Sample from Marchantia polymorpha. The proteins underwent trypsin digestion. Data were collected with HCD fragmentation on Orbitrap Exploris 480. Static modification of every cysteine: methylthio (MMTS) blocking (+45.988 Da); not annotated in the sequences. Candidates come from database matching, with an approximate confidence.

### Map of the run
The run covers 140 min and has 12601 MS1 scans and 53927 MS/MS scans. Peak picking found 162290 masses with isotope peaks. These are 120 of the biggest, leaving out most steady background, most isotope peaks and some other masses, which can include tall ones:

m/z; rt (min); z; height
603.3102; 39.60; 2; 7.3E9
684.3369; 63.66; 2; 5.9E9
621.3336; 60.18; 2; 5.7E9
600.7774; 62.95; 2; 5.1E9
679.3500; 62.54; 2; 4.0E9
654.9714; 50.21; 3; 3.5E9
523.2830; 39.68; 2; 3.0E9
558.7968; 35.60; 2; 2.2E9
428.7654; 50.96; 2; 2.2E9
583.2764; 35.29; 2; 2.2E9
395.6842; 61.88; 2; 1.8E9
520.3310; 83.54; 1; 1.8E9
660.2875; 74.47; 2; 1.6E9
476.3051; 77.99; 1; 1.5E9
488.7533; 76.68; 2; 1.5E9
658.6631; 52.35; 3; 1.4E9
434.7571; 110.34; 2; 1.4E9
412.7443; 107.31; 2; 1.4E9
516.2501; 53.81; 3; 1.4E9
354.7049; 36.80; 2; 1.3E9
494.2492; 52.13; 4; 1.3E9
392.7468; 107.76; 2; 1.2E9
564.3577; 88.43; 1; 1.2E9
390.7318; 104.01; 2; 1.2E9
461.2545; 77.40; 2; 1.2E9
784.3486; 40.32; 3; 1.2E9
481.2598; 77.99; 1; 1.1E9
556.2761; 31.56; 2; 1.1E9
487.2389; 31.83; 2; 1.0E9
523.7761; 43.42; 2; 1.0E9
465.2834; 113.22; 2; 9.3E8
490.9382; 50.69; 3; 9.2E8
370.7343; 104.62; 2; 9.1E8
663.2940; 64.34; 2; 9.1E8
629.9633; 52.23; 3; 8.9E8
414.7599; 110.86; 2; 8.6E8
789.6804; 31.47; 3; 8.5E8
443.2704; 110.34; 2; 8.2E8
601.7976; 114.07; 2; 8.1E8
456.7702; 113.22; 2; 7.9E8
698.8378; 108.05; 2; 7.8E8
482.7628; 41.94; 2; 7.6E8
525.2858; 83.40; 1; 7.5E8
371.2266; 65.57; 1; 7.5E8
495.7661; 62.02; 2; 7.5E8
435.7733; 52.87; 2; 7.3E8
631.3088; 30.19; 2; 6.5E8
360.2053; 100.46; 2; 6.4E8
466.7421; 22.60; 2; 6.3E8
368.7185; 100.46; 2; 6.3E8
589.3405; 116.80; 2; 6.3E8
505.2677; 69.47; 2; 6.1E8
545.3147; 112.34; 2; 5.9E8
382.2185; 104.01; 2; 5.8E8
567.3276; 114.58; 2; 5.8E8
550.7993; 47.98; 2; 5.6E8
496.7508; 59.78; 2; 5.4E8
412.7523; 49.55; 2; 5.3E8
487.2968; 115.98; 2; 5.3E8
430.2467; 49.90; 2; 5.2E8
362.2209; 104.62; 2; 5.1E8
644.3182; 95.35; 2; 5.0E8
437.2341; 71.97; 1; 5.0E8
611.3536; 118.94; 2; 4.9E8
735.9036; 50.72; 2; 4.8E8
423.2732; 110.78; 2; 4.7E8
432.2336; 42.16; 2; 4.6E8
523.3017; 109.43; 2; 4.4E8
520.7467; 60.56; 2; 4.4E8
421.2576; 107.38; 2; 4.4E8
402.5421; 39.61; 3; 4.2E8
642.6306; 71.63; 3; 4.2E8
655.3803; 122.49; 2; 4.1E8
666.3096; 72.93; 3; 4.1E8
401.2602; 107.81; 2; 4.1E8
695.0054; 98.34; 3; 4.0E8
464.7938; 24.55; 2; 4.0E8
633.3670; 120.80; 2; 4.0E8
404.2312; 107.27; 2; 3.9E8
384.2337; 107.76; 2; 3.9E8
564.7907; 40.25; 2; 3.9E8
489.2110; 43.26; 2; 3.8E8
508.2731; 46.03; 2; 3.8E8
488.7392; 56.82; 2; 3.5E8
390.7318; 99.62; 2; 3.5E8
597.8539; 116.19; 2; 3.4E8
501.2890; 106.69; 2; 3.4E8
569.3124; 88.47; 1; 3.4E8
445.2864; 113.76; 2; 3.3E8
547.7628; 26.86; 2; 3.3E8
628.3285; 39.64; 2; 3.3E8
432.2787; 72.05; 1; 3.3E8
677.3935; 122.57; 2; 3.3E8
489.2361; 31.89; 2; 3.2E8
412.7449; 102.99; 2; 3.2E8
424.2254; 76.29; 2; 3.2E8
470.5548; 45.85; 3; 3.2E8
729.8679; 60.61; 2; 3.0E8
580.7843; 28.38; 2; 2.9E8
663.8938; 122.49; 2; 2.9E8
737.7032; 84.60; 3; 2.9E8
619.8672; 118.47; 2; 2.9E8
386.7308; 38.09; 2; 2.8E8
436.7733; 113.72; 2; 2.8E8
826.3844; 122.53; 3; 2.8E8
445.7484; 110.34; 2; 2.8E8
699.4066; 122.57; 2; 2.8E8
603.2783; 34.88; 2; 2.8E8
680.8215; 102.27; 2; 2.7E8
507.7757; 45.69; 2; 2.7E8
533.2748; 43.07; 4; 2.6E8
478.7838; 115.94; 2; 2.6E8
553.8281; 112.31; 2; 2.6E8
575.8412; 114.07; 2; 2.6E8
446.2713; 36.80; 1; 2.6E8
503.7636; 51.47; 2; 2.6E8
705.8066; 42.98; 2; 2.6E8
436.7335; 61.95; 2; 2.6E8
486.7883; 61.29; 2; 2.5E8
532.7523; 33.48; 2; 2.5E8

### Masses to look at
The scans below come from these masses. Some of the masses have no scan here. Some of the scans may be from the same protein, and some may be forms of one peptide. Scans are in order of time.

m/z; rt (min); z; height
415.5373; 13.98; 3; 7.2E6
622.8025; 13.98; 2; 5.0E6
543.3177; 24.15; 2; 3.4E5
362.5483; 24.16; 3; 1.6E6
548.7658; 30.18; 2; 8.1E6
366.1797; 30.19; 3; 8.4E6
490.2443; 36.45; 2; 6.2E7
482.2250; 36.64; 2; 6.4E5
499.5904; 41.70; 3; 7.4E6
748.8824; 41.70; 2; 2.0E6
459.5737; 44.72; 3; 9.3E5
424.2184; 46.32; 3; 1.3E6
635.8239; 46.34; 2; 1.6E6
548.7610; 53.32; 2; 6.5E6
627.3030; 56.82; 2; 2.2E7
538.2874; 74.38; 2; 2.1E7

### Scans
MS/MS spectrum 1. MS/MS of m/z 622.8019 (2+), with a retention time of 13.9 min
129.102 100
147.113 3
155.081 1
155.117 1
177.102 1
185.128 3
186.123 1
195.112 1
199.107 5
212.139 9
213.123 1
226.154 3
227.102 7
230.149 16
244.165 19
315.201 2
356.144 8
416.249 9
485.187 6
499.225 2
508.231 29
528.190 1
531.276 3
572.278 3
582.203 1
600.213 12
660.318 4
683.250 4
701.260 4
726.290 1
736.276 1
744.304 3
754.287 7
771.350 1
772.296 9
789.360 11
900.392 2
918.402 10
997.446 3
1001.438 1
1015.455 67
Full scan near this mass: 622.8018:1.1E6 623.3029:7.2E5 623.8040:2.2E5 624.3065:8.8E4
Top hit: TKPEEEDTAPK - almost certain, 99%
From: Putative rRNA methyltransferase (AXG93_1774s1070, A0A176W1Q6)
Annotated peaks: y1-H2O at 129.10, y1 at 147.11, int PE-CO at 199.11, b2-H2O at 212.14, b2-NH3 at 213.12, y2-H2O at 226.15, int PE at 227.10, b2 at 230.15, y2 at 244.17, y3 at 315.20, int PEE at 356.14, y4 at 416.25, int PEEE at 485.19, y9-H2O++ at 499.23, y9++ at 508.23, y5 at 531.28, y10++ at 572.28, int PEEED at 600.21, y6 at 660.32, int PEEEDT at 701.26, y7-H2O at 771.35, y7 at 789.36, y8-H2O at 900.39, y8 at 918.40, y9-H2O at 997.45, b9 at 1001.44, y9 at 1015.46

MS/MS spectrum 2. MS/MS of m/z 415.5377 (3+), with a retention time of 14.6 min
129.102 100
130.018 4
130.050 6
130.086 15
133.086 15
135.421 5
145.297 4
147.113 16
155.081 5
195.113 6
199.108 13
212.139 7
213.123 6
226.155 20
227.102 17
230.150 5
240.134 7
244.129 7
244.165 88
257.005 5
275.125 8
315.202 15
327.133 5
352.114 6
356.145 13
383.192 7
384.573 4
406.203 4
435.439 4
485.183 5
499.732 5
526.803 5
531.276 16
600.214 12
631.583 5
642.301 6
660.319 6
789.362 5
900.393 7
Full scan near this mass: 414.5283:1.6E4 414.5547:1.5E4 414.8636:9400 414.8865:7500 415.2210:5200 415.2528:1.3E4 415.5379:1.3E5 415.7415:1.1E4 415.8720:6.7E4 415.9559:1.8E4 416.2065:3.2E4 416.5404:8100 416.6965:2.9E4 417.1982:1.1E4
Same neutral mass as scan 1, in a different charge state. Recurring here: scan 1's b2, y1, y2, y3, y5, y6 and y7.
Top hit: TKPEEEDTAPK - almost certain, 98%
From: Putative rRNA methyltransferase (AXG93_1774s1070, A0A176W1Q6)
Annotated peaks: y1-H2O at 129.10, y1-NH3 at 130.09, y1 at 147.11, b2-H2O at 212.14, b2-NH3 at 213.12, y2-H2O at 226.16, b2 at 230.15, y2 at 244.17, y3 at 315.20, int PEE at 356.15, y5 at 531.28, int PEEED at 600.21, y6 at 660.32, y7 at 789.36, y8-H2O at 900.39

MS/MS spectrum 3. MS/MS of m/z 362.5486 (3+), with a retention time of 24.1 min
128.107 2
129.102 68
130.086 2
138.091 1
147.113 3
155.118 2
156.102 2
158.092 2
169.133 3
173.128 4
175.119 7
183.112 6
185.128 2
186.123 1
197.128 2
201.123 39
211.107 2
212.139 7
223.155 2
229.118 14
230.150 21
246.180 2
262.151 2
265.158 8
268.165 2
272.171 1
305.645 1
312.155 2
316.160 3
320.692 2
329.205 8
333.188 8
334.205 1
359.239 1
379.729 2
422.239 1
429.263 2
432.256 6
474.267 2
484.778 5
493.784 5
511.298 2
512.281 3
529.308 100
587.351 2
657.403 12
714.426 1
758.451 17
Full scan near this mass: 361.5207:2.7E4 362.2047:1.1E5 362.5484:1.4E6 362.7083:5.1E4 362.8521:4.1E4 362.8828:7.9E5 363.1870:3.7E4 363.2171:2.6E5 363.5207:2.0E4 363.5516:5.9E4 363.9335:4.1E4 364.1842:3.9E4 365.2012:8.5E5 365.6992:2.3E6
Top hit: VEVTKPVASR - almost certain, 99%
From: Putative rRNA methyltransferase (AXG93_1774s1070, A0A176W1Q6)
Annotated peaks: y1-NH3 at 158.09, int PV-CO at 169.13, y1 at 175.12, int PV at 197.13, a2 at 201.12, b2-H2O at 211.11, int TK-H2O at 212.14, b2 at 229.12, int TK at 230.15, y2 at 262.15, y5++ at 265.16, int PVA at 268.17, y3-NH3 at 316.16, y6-NH3++ at 320.69, y6++ at 329.21, y3 at 333.19, y7++ at 379.73, y8++ at 429.26, y4 at 432.26, y9-H2O++ at 484.78, y9++ at 493.78, y5-H2O at 511.30, y5-NH3 at 512.28, y5 at 529.31, y6 at 657.40, y7 at 758.45

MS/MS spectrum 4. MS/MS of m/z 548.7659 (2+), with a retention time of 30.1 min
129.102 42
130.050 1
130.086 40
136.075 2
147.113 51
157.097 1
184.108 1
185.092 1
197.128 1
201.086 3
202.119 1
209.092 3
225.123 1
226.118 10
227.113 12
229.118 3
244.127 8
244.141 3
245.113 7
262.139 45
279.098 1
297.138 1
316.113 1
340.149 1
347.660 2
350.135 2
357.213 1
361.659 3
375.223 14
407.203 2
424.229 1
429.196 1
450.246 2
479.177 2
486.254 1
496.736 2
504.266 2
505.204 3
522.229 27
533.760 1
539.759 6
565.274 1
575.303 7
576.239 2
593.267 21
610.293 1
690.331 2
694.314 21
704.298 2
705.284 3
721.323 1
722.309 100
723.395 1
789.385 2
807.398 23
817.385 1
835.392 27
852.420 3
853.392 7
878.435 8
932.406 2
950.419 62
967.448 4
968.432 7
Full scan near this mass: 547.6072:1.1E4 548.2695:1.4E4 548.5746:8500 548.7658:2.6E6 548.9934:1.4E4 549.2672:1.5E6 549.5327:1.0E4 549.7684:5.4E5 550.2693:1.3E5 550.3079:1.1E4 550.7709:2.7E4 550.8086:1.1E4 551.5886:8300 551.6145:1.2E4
Top hit: SRYDAELDK - almost certain, 99%
From: Putative rRNA methyltransferase (AXG93_1774s1070, A0A176W1Q6)
Annotated peaks: y1-H2O at 129.10, y1-NH3 at 130.09, Y immonium at 136.08, y1 at 147.11, int AE at 201.09, b2-NH3 at 227.11, int LD at 229.12, y2-H2O at 244.13, b2 at 244.14, y2-NH3 at 245.11, y2 at 262.14, int YD at 279.10, b5++ at 297.14, int DAE at 316.11, int YDA at 350.14, y3-H2O at 357.21, b6++ at 361.66, y3 at 375.22, b3 at 407.20, int DAEL at 429.20, int YDAE at 479.18, y4-H2O at 486.25, y8-NH3++ at 496.74, y4 at 504.27, b4-NH3 at 505.20, b4 at 522.23, precursor-H2O++ at 539.76, a5 at 565.27, y5 at 575.30, b5-NH3 at 576.24, b5 at 593.27, y6 at 690.33, a6 at 694.31, b6-H2O at 704.30, b6-NH3 at 705.28, b6 at 722.31, a7 at 807.40, b7-H2O at 817.39, b7 at 835.39, y7 at 853.39, b8-H2O at 932.41, b8 at 950.42

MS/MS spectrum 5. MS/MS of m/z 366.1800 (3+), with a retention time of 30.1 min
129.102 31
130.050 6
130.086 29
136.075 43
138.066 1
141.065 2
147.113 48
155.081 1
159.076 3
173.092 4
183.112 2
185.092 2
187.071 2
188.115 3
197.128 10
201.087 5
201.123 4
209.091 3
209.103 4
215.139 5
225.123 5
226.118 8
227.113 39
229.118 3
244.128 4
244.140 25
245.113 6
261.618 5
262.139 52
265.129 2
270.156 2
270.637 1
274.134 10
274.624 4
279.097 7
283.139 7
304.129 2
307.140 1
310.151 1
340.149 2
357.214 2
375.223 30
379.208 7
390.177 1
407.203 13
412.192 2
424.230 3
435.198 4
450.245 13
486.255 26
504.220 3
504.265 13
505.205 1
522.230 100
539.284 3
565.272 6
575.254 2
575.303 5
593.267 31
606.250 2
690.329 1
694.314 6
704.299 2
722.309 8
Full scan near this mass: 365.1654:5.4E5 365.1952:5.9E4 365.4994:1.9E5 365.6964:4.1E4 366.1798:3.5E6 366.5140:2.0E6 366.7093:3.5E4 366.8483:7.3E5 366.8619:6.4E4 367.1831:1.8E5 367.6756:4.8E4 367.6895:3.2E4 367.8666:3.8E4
Same neutral mass as scan 4, in a different charge state and at about the same time. Recurring here: that scan's b5, b6, y1, y2, y3, y4, y5 and y6.
Top hit: SRYDAELDK - almost certain, 99%
From: Putative rRNA methyltransferase (AXG93_1774s1070, A0A176W1Q6)
Annotated peaks: y1-H2O at 129.10, y1-NH3 at 130.09, Y immonium at 136.08, y1 at 147.11, int DA-CO at 159.08, int AE-CO at 173.09, int DA at 187.07, y3++ at 188.12, int AE at 201.09, int LD-CO at 201.12, b2-NH3 at 227.11, int LD at 229.12, y2-H2O at 244.13, b2 at 244.14, y2-NH3 at 245.11, b4++ at 261.62, y2 at 262.14, int YD at 279.10, y3-H2O at 357.21, y3 at 375.22, a3 at 379.21, b3-NH3 at 390.18, b3 at 407.20, int RYD at 435.20, y4-H2O at 486.26, b4-H2O at 504.22, y4 at 504.27, b4-NH3 at 505.21, b4 at 522.23, a5 at 565.27, b5-H2O at 575.25, y5 at 575.30, b5 at 593.27, y6 at 690.33, a6 at 694.31, b6-H2O at 704.30, b6 at 722.31

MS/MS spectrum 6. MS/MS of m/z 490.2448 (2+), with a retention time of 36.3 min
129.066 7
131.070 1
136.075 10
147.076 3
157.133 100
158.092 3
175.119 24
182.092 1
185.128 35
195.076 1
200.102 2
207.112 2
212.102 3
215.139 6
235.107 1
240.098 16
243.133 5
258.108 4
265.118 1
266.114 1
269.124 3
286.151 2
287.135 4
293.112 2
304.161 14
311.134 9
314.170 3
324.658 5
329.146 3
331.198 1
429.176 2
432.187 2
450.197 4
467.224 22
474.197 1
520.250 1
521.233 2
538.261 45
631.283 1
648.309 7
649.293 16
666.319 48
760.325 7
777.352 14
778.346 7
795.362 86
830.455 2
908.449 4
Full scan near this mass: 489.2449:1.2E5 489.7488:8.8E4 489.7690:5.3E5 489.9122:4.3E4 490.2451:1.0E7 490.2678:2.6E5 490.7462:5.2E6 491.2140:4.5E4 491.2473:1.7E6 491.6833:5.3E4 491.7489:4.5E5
Top hit: ALEQAYER - almost certain, 99%
From: Putative rRNA methyltransferase (AXG93_1774s1070, A0A176W1Q6)
Annotated peaks: Y immonium at 136.08, a2 at 157.13, y1-NH3 at 158.09, y1 at 175.12, b2 at 185.13, int QA at 200.10, int AY-CO at 207.11, int LE-CO at 215.14, int AY at 235.11, int EQ-H2O at 240.10, int LE at 243.13, int EQ at 258.11, int YE-CO at 265.12, y2-H2O at 286.15, y2-NH3 at 287.14, int YE at 293.11, y2 at 304.16, int EQA-H2O at 311.13, b3 at 314.17, y5-H2O++ at 324.66, int EQA at 329.15, y3-NH3 at 450.20, y3 at 467.22, y4-H2O at 520.25, y4-NH3 at 521.23, y4 at 538.26, y5-H2O at 648.31, y5-NH3 at 649.29, y5 at 666.32, y6-H2O at 777.35, y6 at 795.36, y7 at 908.45

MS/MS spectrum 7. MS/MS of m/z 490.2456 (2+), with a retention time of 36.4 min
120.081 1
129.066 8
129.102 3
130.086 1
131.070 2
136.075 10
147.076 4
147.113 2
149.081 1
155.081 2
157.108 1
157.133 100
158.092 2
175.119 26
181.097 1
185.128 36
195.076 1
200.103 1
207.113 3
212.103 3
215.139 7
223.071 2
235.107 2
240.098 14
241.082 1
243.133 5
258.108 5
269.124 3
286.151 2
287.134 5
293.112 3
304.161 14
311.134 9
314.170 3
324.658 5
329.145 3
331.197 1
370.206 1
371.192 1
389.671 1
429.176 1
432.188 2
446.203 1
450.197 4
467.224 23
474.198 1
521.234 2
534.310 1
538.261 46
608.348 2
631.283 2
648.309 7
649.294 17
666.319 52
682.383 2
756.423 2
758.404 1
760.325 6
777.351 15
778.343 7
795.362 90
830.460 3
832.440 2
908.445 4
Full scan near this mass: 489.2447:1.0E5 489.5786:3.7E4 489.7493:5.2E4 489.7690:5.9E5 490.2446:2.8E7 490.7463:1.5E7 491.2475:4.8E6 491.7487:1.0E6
Same precursor as scan 6 and at about the same time. The peaks in common include scan 6's b3, y1, y2, y3, y4, y5, y6 and y7.
Top hit: ALEQAYER - almost certain, 99%
From: Putative rRNA methyltransferase (AXG93_1774s1070, A0A176W1Q6)
Annotated peaks: Y immonium at 136.08, y1-H2O at 157.11, a2 at 157.13, y1-NH3 at 158.09, y1 at 175.12, b2 at 185.13, int QA at 200.10, int AY-CO at 207.11, int LE-CO at 215.14, int AY at 235.11, int EQ-H2O at 240.10, int LE at 243.13, int EQ at 258.11, y2-H2O at 286.15, y2-NH3 at 287.13, int YE at 293.11, y2 at 304.16, int EQA-H2O at 311.13, b3 at 314.17, y5-H2O++ at 324.66, int EQA at 329.15, int LEQ at 371.19, y6-NH3++ at 389.67, y3-NH3 at 450.20, y3 at 467.22, y4-NH3 at 521.23, y4 at 538.26, y5-H2O at 648.31, y5-NH3 at 649.29, y5 at 666.32, y6-H2O at 777.35, y6 at 795.36, y7 at 908.45

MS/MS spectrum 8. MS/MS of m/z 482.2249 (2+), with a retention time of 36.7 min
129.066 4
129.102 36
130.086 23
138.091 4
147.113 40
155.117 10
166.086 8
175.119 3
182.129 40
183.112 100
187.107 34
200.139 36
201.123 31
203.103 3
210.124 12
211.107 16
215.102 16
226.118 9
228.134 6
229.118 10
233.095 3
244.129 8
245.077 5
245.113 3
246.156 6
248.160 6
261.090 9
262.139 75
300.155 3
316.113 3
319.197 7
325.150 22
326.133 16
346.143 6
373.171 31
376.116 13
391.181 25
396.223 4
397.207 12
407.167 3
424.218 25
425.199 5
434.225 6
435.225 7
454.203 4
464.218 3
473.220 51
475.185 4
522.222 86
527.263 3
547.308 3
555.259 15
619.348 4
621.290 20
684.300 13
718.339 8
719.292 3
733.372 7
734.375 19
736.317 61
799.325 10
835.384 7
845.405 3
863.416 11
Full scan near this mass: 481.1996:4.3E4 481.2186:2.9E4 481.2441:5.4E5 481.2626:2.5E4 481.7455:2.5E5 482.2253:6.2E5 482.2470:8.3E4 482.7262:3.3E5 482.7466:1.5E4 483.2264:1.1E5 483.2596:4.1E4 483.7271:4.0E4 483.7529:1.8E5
Top hit: QVDVMEDK - almost certain, 99%
From: Putative rRNA methyltransferase (AXG93_1774s1070, A0A176W1Q6)
Annotated peaks: y1-H2O at 129.10, y1-NH3 at 130.09, y1 at 147.11, int VD-CO at 187.11, a2 at 200.14, b2-H2O at 210.12, b2-NH3 at 211.11, int VD at 215.10, b2 at 228.13, int ME-CO at 233.10, y2-H2O at 244.13, int ED at 245.08, y2-NH3 at 245.11, int ME at 261.09, y2 at 262.14, b3-H2O at 325.15, b3-NH3 at 326.13, int DVM at 346.14, y3-H2O at 373.17, int MED at 376.12, y3 at 391.18, b4-H2O at 424.22, b4-NH3 at 425.20, precursor-H2O++ at 473.22, int DVME at 475.19, y4 at 522.22, b5-H2O at 555.26, y5 at 621.29, b6-H2O at 684.30, y6-NH3 at 719.29, y6 at 736.32, b7-H2O at 799.33, y7 at 835.38

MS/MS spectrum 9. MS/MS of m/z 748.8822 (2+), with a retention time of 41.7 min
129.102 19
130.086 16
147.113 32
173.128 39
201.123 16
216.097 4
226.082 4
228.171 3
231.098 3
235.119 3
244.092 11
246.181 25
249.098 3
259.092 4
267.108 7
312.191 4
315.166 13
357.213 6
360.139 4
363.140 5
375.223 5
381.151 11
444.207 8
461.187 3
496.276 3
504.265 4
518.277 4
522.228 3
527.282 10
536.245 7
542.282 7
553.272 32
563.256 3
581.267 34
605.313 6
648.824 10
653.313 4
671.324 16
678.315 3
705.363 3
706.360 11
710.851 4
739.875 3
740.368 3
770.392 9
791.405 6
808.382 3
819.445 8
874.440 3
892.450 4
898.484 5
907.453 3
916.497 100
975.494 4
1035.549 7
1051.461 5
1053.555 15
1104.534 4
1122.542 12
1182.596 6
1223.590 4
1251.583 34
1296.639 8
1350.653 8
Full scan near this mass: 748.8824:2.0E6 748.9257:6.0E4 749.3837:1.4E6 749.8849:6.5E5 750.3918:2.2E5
Top hit: SINEHPLTTEEVK - almost certain, 99%
From: Putative rRNA methyltransferase (AXG93_1774s1070, A0A176W1Q6)
Annotated peaks: y1-H2O at 129.10, y1-NH3 at 130.09, y1 at 147.11, a2 at 173.13, b2 at 201.12, int NE-CO at 216.10, int NE-H2O at 226.08, y2-H2O at 228.17, int TE at 231.10, int HP at 235.12, int NE at 244.09, y2 at 246.18, int EH-H2O at 249.10, int EE at 259.09, int EH at 267.11, int PLT at 312.19, b3 at 315.17, y3-H2O at 357.21, int TEE at 360.14, int NEH-H2O at 363.14, y3 at 375.22, int NEH at 381.15, b4 at 444.21, int TTEE at 461.19, y4 at 504.27, y9-H2O++ at 518.28, y9++ at 527.28, int PLTTE at 542.28, a5 at 553.27, b5-H2O at 563.26, b5 at 581.27, y5 at 605.31, y11++ at 648.82, int PLTTEE at 671.32, b6 at 678.32, y12++ at 705.36, y6 at 706.36, precursor-H2O++ at 739.88, precursor-NH3++ at 740.37, b7 at 791.41, y7 at 819.45, b8-H2O at 874.44, b8 at 892.45, y8-H2O at 898.48, y8 at 916.50, b9-H2O at 975.49, y9-H2O at 1035.55, y9 at 1053.56, b10-H2O at 1104.53, b10 at 1122.54, y10 at 1182.60, a11 at 1223.59, b11 at 1251.58, y11 at 1296.64, b12 at 1350.65

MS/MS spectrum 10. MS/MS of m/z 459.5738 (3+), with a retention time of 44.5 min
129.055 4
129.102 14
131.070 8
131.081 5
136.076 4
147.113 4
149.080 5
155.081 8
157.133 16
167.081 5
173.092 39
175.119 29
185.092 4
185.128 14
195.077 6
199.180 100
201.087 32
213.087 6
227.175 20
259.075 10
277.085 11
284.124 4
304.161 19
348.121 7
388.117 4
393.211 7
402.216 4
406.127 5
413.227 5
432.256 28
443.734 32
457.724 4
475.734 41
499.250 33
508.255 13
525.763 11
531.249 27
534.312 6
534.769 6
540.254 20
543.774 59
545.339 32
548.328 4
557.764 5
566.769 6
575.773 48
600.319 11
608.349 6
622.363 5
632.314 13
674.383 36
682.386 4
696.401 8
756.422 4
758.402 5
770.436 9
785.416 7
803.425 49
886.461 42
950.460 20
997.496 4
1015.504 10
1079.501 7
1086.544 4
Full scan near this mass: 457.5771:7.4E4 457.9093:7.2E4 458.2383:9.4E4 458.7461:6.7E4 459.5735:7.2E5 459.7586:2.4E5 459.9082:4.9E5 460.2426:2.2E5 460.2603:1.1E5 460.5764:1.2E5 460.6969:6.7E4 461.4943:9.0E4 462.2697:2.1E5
Top hit: LLAEM(+15.99)EELKER - almost certain, 99%
From: Putative rRNA methyltransferase (AXG93_1774s1070, A0A176W1Q6)
Annotated peaks: int LA-CO at 157.13, int AE-CO at 173.09, y1 at 175.12, int LA at 185.13, a2 at 199.18, int AE at 201.09, b2 at 227.18, int EM(+15.99)-H2O at 259.08, int EM(+15.99) at 277.09, y2 at 304.16, int AEM(+15.99) at 348.12, int EM(+15.99)E-H2O at 388.12, y6-H2O++ at 393.21, y6++ at 402.22, int EM(+15.99)E at 406.13, y3 at 432.26, y7-CH4SO++ at 443.73, y7++ at 475.73, y8-CH4SO++ at 508.26, y8-H2O++ at 531.25, y8++ at 540.25, y9-CH4SO++ at 543.77, y4 at 545.34, y9-H2O++ at 566.77, y9++ at 575.77, y10-CH4SO++ at 600.32, y10++ at 632.31, y5 at 674.38, y6-H2O at 785.42, y6 at 803.43, y7-CH4SO at 886.46, y7 at 950.46, y8-CH4SO at 1015.50, y8 at 1079.50, y9-CH4SO at 1086.54

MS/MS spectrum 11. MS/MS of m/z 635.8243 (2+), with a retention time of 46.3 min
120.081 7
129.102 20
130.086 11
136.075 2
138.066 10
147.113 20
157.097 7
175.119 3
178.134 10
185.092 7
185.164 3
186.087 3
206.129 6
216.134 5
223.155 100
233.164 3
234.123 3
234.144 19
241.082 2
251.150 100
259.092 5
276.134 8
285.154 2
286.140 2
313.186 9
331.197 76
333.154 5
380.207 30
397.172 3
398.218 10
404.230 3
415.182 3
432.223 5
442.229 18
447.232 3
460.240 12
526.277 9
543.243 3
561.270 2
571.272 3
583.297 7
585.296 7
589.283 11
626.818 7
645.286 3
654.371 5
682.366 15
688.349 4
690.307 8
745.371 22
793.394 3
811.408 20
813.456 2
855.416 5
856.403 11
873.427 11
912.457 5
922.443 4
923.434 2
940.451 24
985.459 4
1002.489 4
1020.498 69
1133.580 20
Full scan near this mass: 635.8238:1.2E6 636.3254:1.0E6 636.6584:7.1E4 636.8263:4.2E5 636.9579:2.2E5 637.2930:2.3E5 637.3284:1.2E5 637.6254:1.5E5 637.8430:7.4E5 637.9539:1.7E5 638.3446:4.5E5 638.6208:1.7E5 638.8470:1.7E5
Top hit: HLFQGVEEPSK - almost certain, 99%
From: Putative rRNA methyltransferase (AXG93_1774s1070, A0A176W1Q6)
Annotated peaks: F immonium at 120.08, y1-H2O at 129.10, y1-NH3 at 130.09, y1 at 147.11, int GV at 157.10, int PS at 185.09, int QG at 186.09, y2-H2O at 216.13, a2 at 223.16, y2 at 234.14, int EE-H2O at 241.08, b2 at 251.15, int EE at 259.09, int FQ at 276.13, int QGV at 285.15, y5-H2O++ at 286.14, y3-H2O at 313.19, y3 at 331.20, int FQG at 333.15, b3-H2O at 380.21, b3 at 398.22, int GVEE at 415.18, int FQGV at 432.22, y4-H2O at 442.23, y4 at 460.24, b4 at 526.28, y5-H2O at 571.27, b5 at 583.30, y5 at 589.28, precursor-H2O++ at 626.82, a6 at 654.37, b6 at 682.37, y6 at 688.35, y7 at 745.37, b7-H2O at 793.39, b7 at 811.41, y8-H2O at 855.42, y8-NH3 at 856.40, y8 at 873.43, a8 at 912.46, b8-H2O at 922.44, b8 at 940.45, y9-H2O at 1002.49, y9 at 1020.50, y10 at 1133.58

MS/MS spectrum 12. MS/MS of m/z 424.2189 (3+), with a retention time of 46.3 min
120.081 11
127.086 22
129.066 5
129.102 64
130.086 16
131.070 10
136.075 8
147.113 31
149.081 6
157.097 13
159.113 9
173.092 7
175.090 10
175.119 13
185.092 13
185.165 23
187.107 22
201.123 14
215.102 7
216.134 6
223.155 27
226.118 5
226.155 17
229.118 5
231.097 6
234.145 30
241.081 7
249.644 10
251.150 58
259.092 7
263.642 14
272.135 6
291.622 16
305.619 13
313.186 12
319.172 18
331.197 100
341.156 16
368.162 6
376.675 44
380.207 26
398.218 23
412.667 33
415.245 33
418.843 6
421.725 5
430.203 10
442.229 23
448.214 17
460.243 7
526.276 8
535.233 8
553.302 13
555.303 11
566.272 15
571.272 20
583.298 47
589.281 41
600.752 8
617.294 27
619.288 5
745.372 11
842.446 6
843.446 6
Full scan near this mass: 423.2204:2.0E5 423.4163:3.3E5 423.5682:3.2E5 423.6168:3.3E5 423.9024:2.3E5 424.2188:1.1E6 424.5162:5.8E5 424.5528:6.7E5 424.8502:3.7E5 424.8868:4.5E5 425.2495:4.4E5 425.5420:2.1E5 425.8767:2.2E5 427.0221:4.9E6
The same neutral mass as scan 11, at another charge and at about the same time. Recurring here: that scan's b4, b5, y1, y2, y3, y4, y5 and y7.
Top hit: HLFQGVEEPSK - almost certain, 99%
From: Putative rRNA methyltransferase (AXG93_1774s1070, A0A176W1Q6)
Annotated peaks: F immonium at 120.08, y1-H2O at 129.10, y1-NH3 at 130.09, y1 at 147.11, y3-H2O++ at 157.10, int PS at 185.09, int VE-CO at 201.12, y2-H2O at 216.13, a2 at 223.16, int VE at 229.12, int EE-CO at 231.10, y2 at 234.15, int EE-H2O at 241.08, b2 at 251.15, int EE at 259.09, b4++ at 263.64, y3-H2O at 313.19, y3 at 331.20, b3-H2O at 380.21, b3 at 398.22, y4-H2O at 442.23, y4 at 460.24, b4 at 526.28, a5 at 555.30, b5-NH3 at 566.27, y5-H2O at 571.27, b5 at 583.30, y5 at 589.28, y7 at 745.37

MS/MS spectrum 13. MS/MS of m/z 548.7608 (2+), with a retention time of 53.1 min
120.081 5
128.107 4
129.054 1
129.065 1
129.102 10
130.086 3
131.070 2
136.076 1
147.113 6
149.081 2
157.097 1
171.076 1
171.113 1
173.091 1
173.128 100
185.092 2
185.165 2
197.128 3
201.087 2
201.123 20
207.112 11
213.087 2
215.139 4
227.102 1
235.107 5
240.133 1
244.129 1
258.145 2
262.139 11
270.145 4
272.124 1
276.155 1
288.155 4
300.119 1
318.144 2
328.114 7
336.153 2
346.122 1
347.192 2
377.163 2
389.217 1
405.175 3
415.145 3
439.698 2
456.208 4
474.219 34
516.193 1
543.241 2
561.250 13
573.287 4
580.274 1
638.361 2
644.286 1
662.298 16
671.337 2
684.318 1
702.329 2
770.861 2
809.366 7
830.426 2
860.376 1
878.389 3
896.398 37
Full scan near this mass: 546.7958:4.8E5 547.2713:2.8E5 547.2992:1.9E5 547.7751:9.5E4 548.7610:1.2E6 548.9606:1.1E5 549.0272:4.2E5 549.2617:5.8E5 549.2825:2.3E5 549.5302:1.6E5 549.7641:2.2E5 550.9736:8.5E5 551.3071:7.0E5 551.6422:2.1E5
Top hit: SISFTSPDDK - almost certain, 99%
From: Putative rRNA methyltransferase (AXG93_1774s1070, A0A176W1Q6)
Annotated peaks: F immonium at 120.08, y1-H2O at 129.10, y1-NH3 at 130.09, y1 at 147.11, int SP-CO at 157.10, a2 at 173.13, int SP at 185.09, b2 at 201.12, int SF-CO at 207.11, int PD at 213.09, int SF at 235.11, y2-H2O at 244.13, y2 at 262.14, b3-H2O at 270.15, y5-H2O++ at 272.12, b3 at 288.16, int SPD at 300.12, int SFT-H2O at 318.14, int PDD at 328.11, int SFT at 336.15, y3 at 377.16, int SPDD at 415.15, y8-H2O++ at 439.70, y4-H2O at 456.21, y4 at 474.22, y5-H2O at 543.24, y5 at 561.25, y6-H2O at 644.29, y6 at 662.30, y7 at 809.37, y8-H2O at 878.39, y8 at 896.40

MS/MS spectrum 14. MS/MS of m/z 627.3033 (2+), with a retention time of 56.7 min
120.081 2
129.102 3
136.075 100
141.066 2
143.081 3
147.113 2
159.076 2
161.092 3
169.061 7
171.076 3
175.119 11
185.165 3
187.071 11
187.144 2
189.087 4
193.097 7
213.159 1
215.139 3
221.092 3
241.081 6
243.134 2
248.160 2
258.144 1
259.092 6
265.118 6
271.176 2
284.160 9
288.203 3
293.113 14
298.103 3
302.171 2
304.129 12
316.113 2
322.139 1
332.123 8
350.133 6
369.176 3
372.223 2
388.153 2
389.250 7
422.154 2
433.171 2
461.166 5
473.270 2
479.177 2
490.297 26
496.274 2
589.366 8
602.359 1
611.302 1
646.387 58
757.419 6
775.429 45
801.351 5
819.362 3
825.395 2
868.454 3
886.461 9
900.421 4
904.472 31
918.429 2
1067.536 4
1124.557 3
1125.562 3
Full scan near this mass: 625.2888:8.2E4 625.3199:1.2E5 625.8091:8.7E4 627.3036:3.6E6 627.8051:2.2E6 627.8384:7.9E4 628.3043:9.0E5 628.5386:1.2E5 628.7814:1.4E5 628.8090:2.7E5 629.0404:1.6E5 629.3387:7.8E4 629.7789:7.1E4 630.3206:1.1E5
Top hit: EGYEEGVTTLR - almost certain, 99%
From: Putative rRNA methyltransferase (AXG93_1774s1070, A0A176W1Q6)
Annotated peaks: Y immonium at 136.08, a2 at 159.08, b2-H2O at 169.06, y1 at 175.12, b2 at 187.07, int TL-CO at 187.14, int GY-CO at 193.10, int TL at 215.14, int GY at 221.09, int EE-H2O at 241.08, int GVT at 258.14, int EE at 259.09, int YE-CO at 265.12, y2-NH3 at 271.18, int VTT-H2O at 284.16, y2 at 288.20, int YE at 293.11, int EEG-H2O at 298.10, int VTT at 302.17, int EEG at 316.11, a3 at 322.14, b3-H2O at 332.12, b3 at 350.13, y3-NH3 at 372.22, y3 at 389.25, int YEE at 422.15, b4-H2O at 461.17, y4-NH3 at 473.27, b4 at 479.18, y4 at 490.30, y5 at 589.37, y6 at 646.39, y7-H2O at 757.42, y7 at 775.43, y8-H2O at 886.46, y8 at 904.47, y9 at 1067.54, y10 at 1124.56, y10 iso1 at 1125.56

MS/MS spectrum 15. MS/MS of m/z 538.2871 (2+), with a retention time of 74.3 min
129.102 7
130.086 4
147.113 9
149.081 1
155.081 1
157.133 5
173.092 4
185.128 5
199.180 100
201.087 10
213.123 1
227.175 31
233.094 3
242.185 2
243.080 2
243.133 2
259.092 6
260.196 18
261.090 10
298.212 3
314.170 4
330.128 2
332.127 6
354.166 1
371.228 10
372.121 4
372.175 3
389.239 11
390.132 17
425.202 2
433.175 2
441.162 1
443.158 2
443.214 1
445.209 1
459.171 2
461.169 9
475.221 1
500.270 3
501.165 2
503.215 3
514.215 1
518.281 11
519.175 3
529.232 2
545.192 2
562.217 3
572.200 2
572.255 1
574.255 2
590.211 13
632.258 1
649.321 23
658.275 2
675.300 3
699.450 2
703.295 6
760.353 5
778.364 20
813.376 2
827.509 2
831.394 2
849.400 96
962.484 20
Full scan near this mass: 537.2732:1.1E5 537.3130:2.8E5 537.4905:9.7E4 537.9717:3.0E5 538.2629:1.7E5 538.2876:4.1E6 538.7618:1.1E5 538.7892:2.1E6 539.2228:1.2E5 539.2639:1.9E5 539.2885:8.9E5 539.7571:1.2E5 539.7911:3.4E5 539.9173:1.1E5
Against scan 10, the neutral mass is about 301.14 Da lighter. The peaks in common include scan 10's b2. Shifted by that mass, divided by the ion's charge: that scan's y7 to 649.32 (y5 here), y8 to 778.36 (y6 here), y9++ to 425.20 (y7++ here).
Top hit: LLAEMEELK - almost certain, 99%
From: Putative rRNA methyltransferase (AXG93_1774s1070, A0A176W1Q6)
Annotated peaks: y1-H2O at 129.10, y1-NH3 at 130.09, y1 at 147.11, int LA-CO at 157.13, int AE-CO at 173.09, int LA at 185.13, a2 at 199.18, int AE at 201.09, b2 at 227.18, int EM-CO at 233.09, y2-H2O at 242.19, int EM-H2O at 243.08, int EL at 243.13, int EE at 259.09, y2 at 260.20, int EM at 261.09, b3 at 298.21, int LAE at 314.17, int AEM at 332.13, int EEL-H2O at 354.17, y3-H2O at 371.23, int EME-H2O at 372.12, int EEL at 372.18, y3 at 389.24, int EME at 390.13, y7++ at 425.20, int LAEM at 445.21, int AEME at 461.17, y4-H2O at 500.27, int MEEL at 503.22, y4 at 518.28, int EMEE at 519.18, y5 at 649.32, y6-H2O at 760.35, y6 at 778.36, y7-H2O at 831.39, y7 at 849.40, y8 at 962.48

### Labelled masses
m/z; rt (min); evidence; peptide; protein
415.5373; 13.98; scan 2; TKPEEEDTAPK; Putative rRNA methyltransferase (A0A176W1Q6)
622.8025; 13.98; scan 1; TKPEEEDTAPK; Putative rRNA methyltransferase (A0A176W1Q6)
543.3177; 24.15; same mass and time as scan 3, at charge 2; VEVTKPVASR; Putative rRNA methyltransferase (A0A176W1Q6)
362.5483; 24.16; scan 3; VEVTKPVASR; Putative rRNA methyltransferase (A0A176W1Q6)
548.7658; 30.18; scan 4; SRYDAELDK; Putative rRNA methyltransferase (A0A176W1Q6)
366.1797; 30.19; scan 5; SRYDAELDK; Putative rRNA methyltransferase (A0A176W1Q6)
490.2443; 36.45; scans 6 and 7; ALEQAYER; Putative rRNA methyltransferase (A0A176W1Q6)
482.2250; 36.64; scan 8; QVDVMEDK; Putative rRNA methyltransferase (A0A176W1Q6)
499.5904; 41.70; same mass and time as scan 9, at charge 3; SINEHPLTTEEVK; Putative rRNA methyltransferase (A0A176W1Q6)
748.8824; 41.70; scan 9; SINEHPLTTEEVK; Putative rRNA methyltransferase (A0A176W1Q6)
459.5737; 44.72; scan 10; LLAEM(+15.99)EELKER; Putative rRNA methyltransferase (A0A176W1Q6)
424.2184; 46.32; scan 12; HLFQGVEEPSK; Putative rRNA methyltransferase (A0A176W1Q6)
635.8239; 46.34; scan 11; HLFQGVEEPSK; Putative rRNA methyltransferase (A0A176W1Q6)
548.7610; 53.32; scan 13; SISFTSPDDK; Putative rRNA methyltransferase (A0A176W1Q6)
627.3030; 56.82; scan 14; EGYEEGVTTLR; Putative rRNA methyltransferase (A0A176W1Q6)
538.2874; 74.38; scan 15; LLAEMEELK; Putative rRNA methyltransferase (A0A176W1Q6)

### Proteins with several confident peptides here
- Scans 1, 2, 3, 4, 5, 6, 7, 8, 9, 10, 11, 12, 13, 14 and 15: 11 peptides of Putative rRNA methyltransferase (AXG93_1774s1070, A0A176W1Q6). These scans cover residues 206-215, 243-253, 268-278, 301-323, 361-371, 378-388, 416-423 and 487-503 of its 866 residues.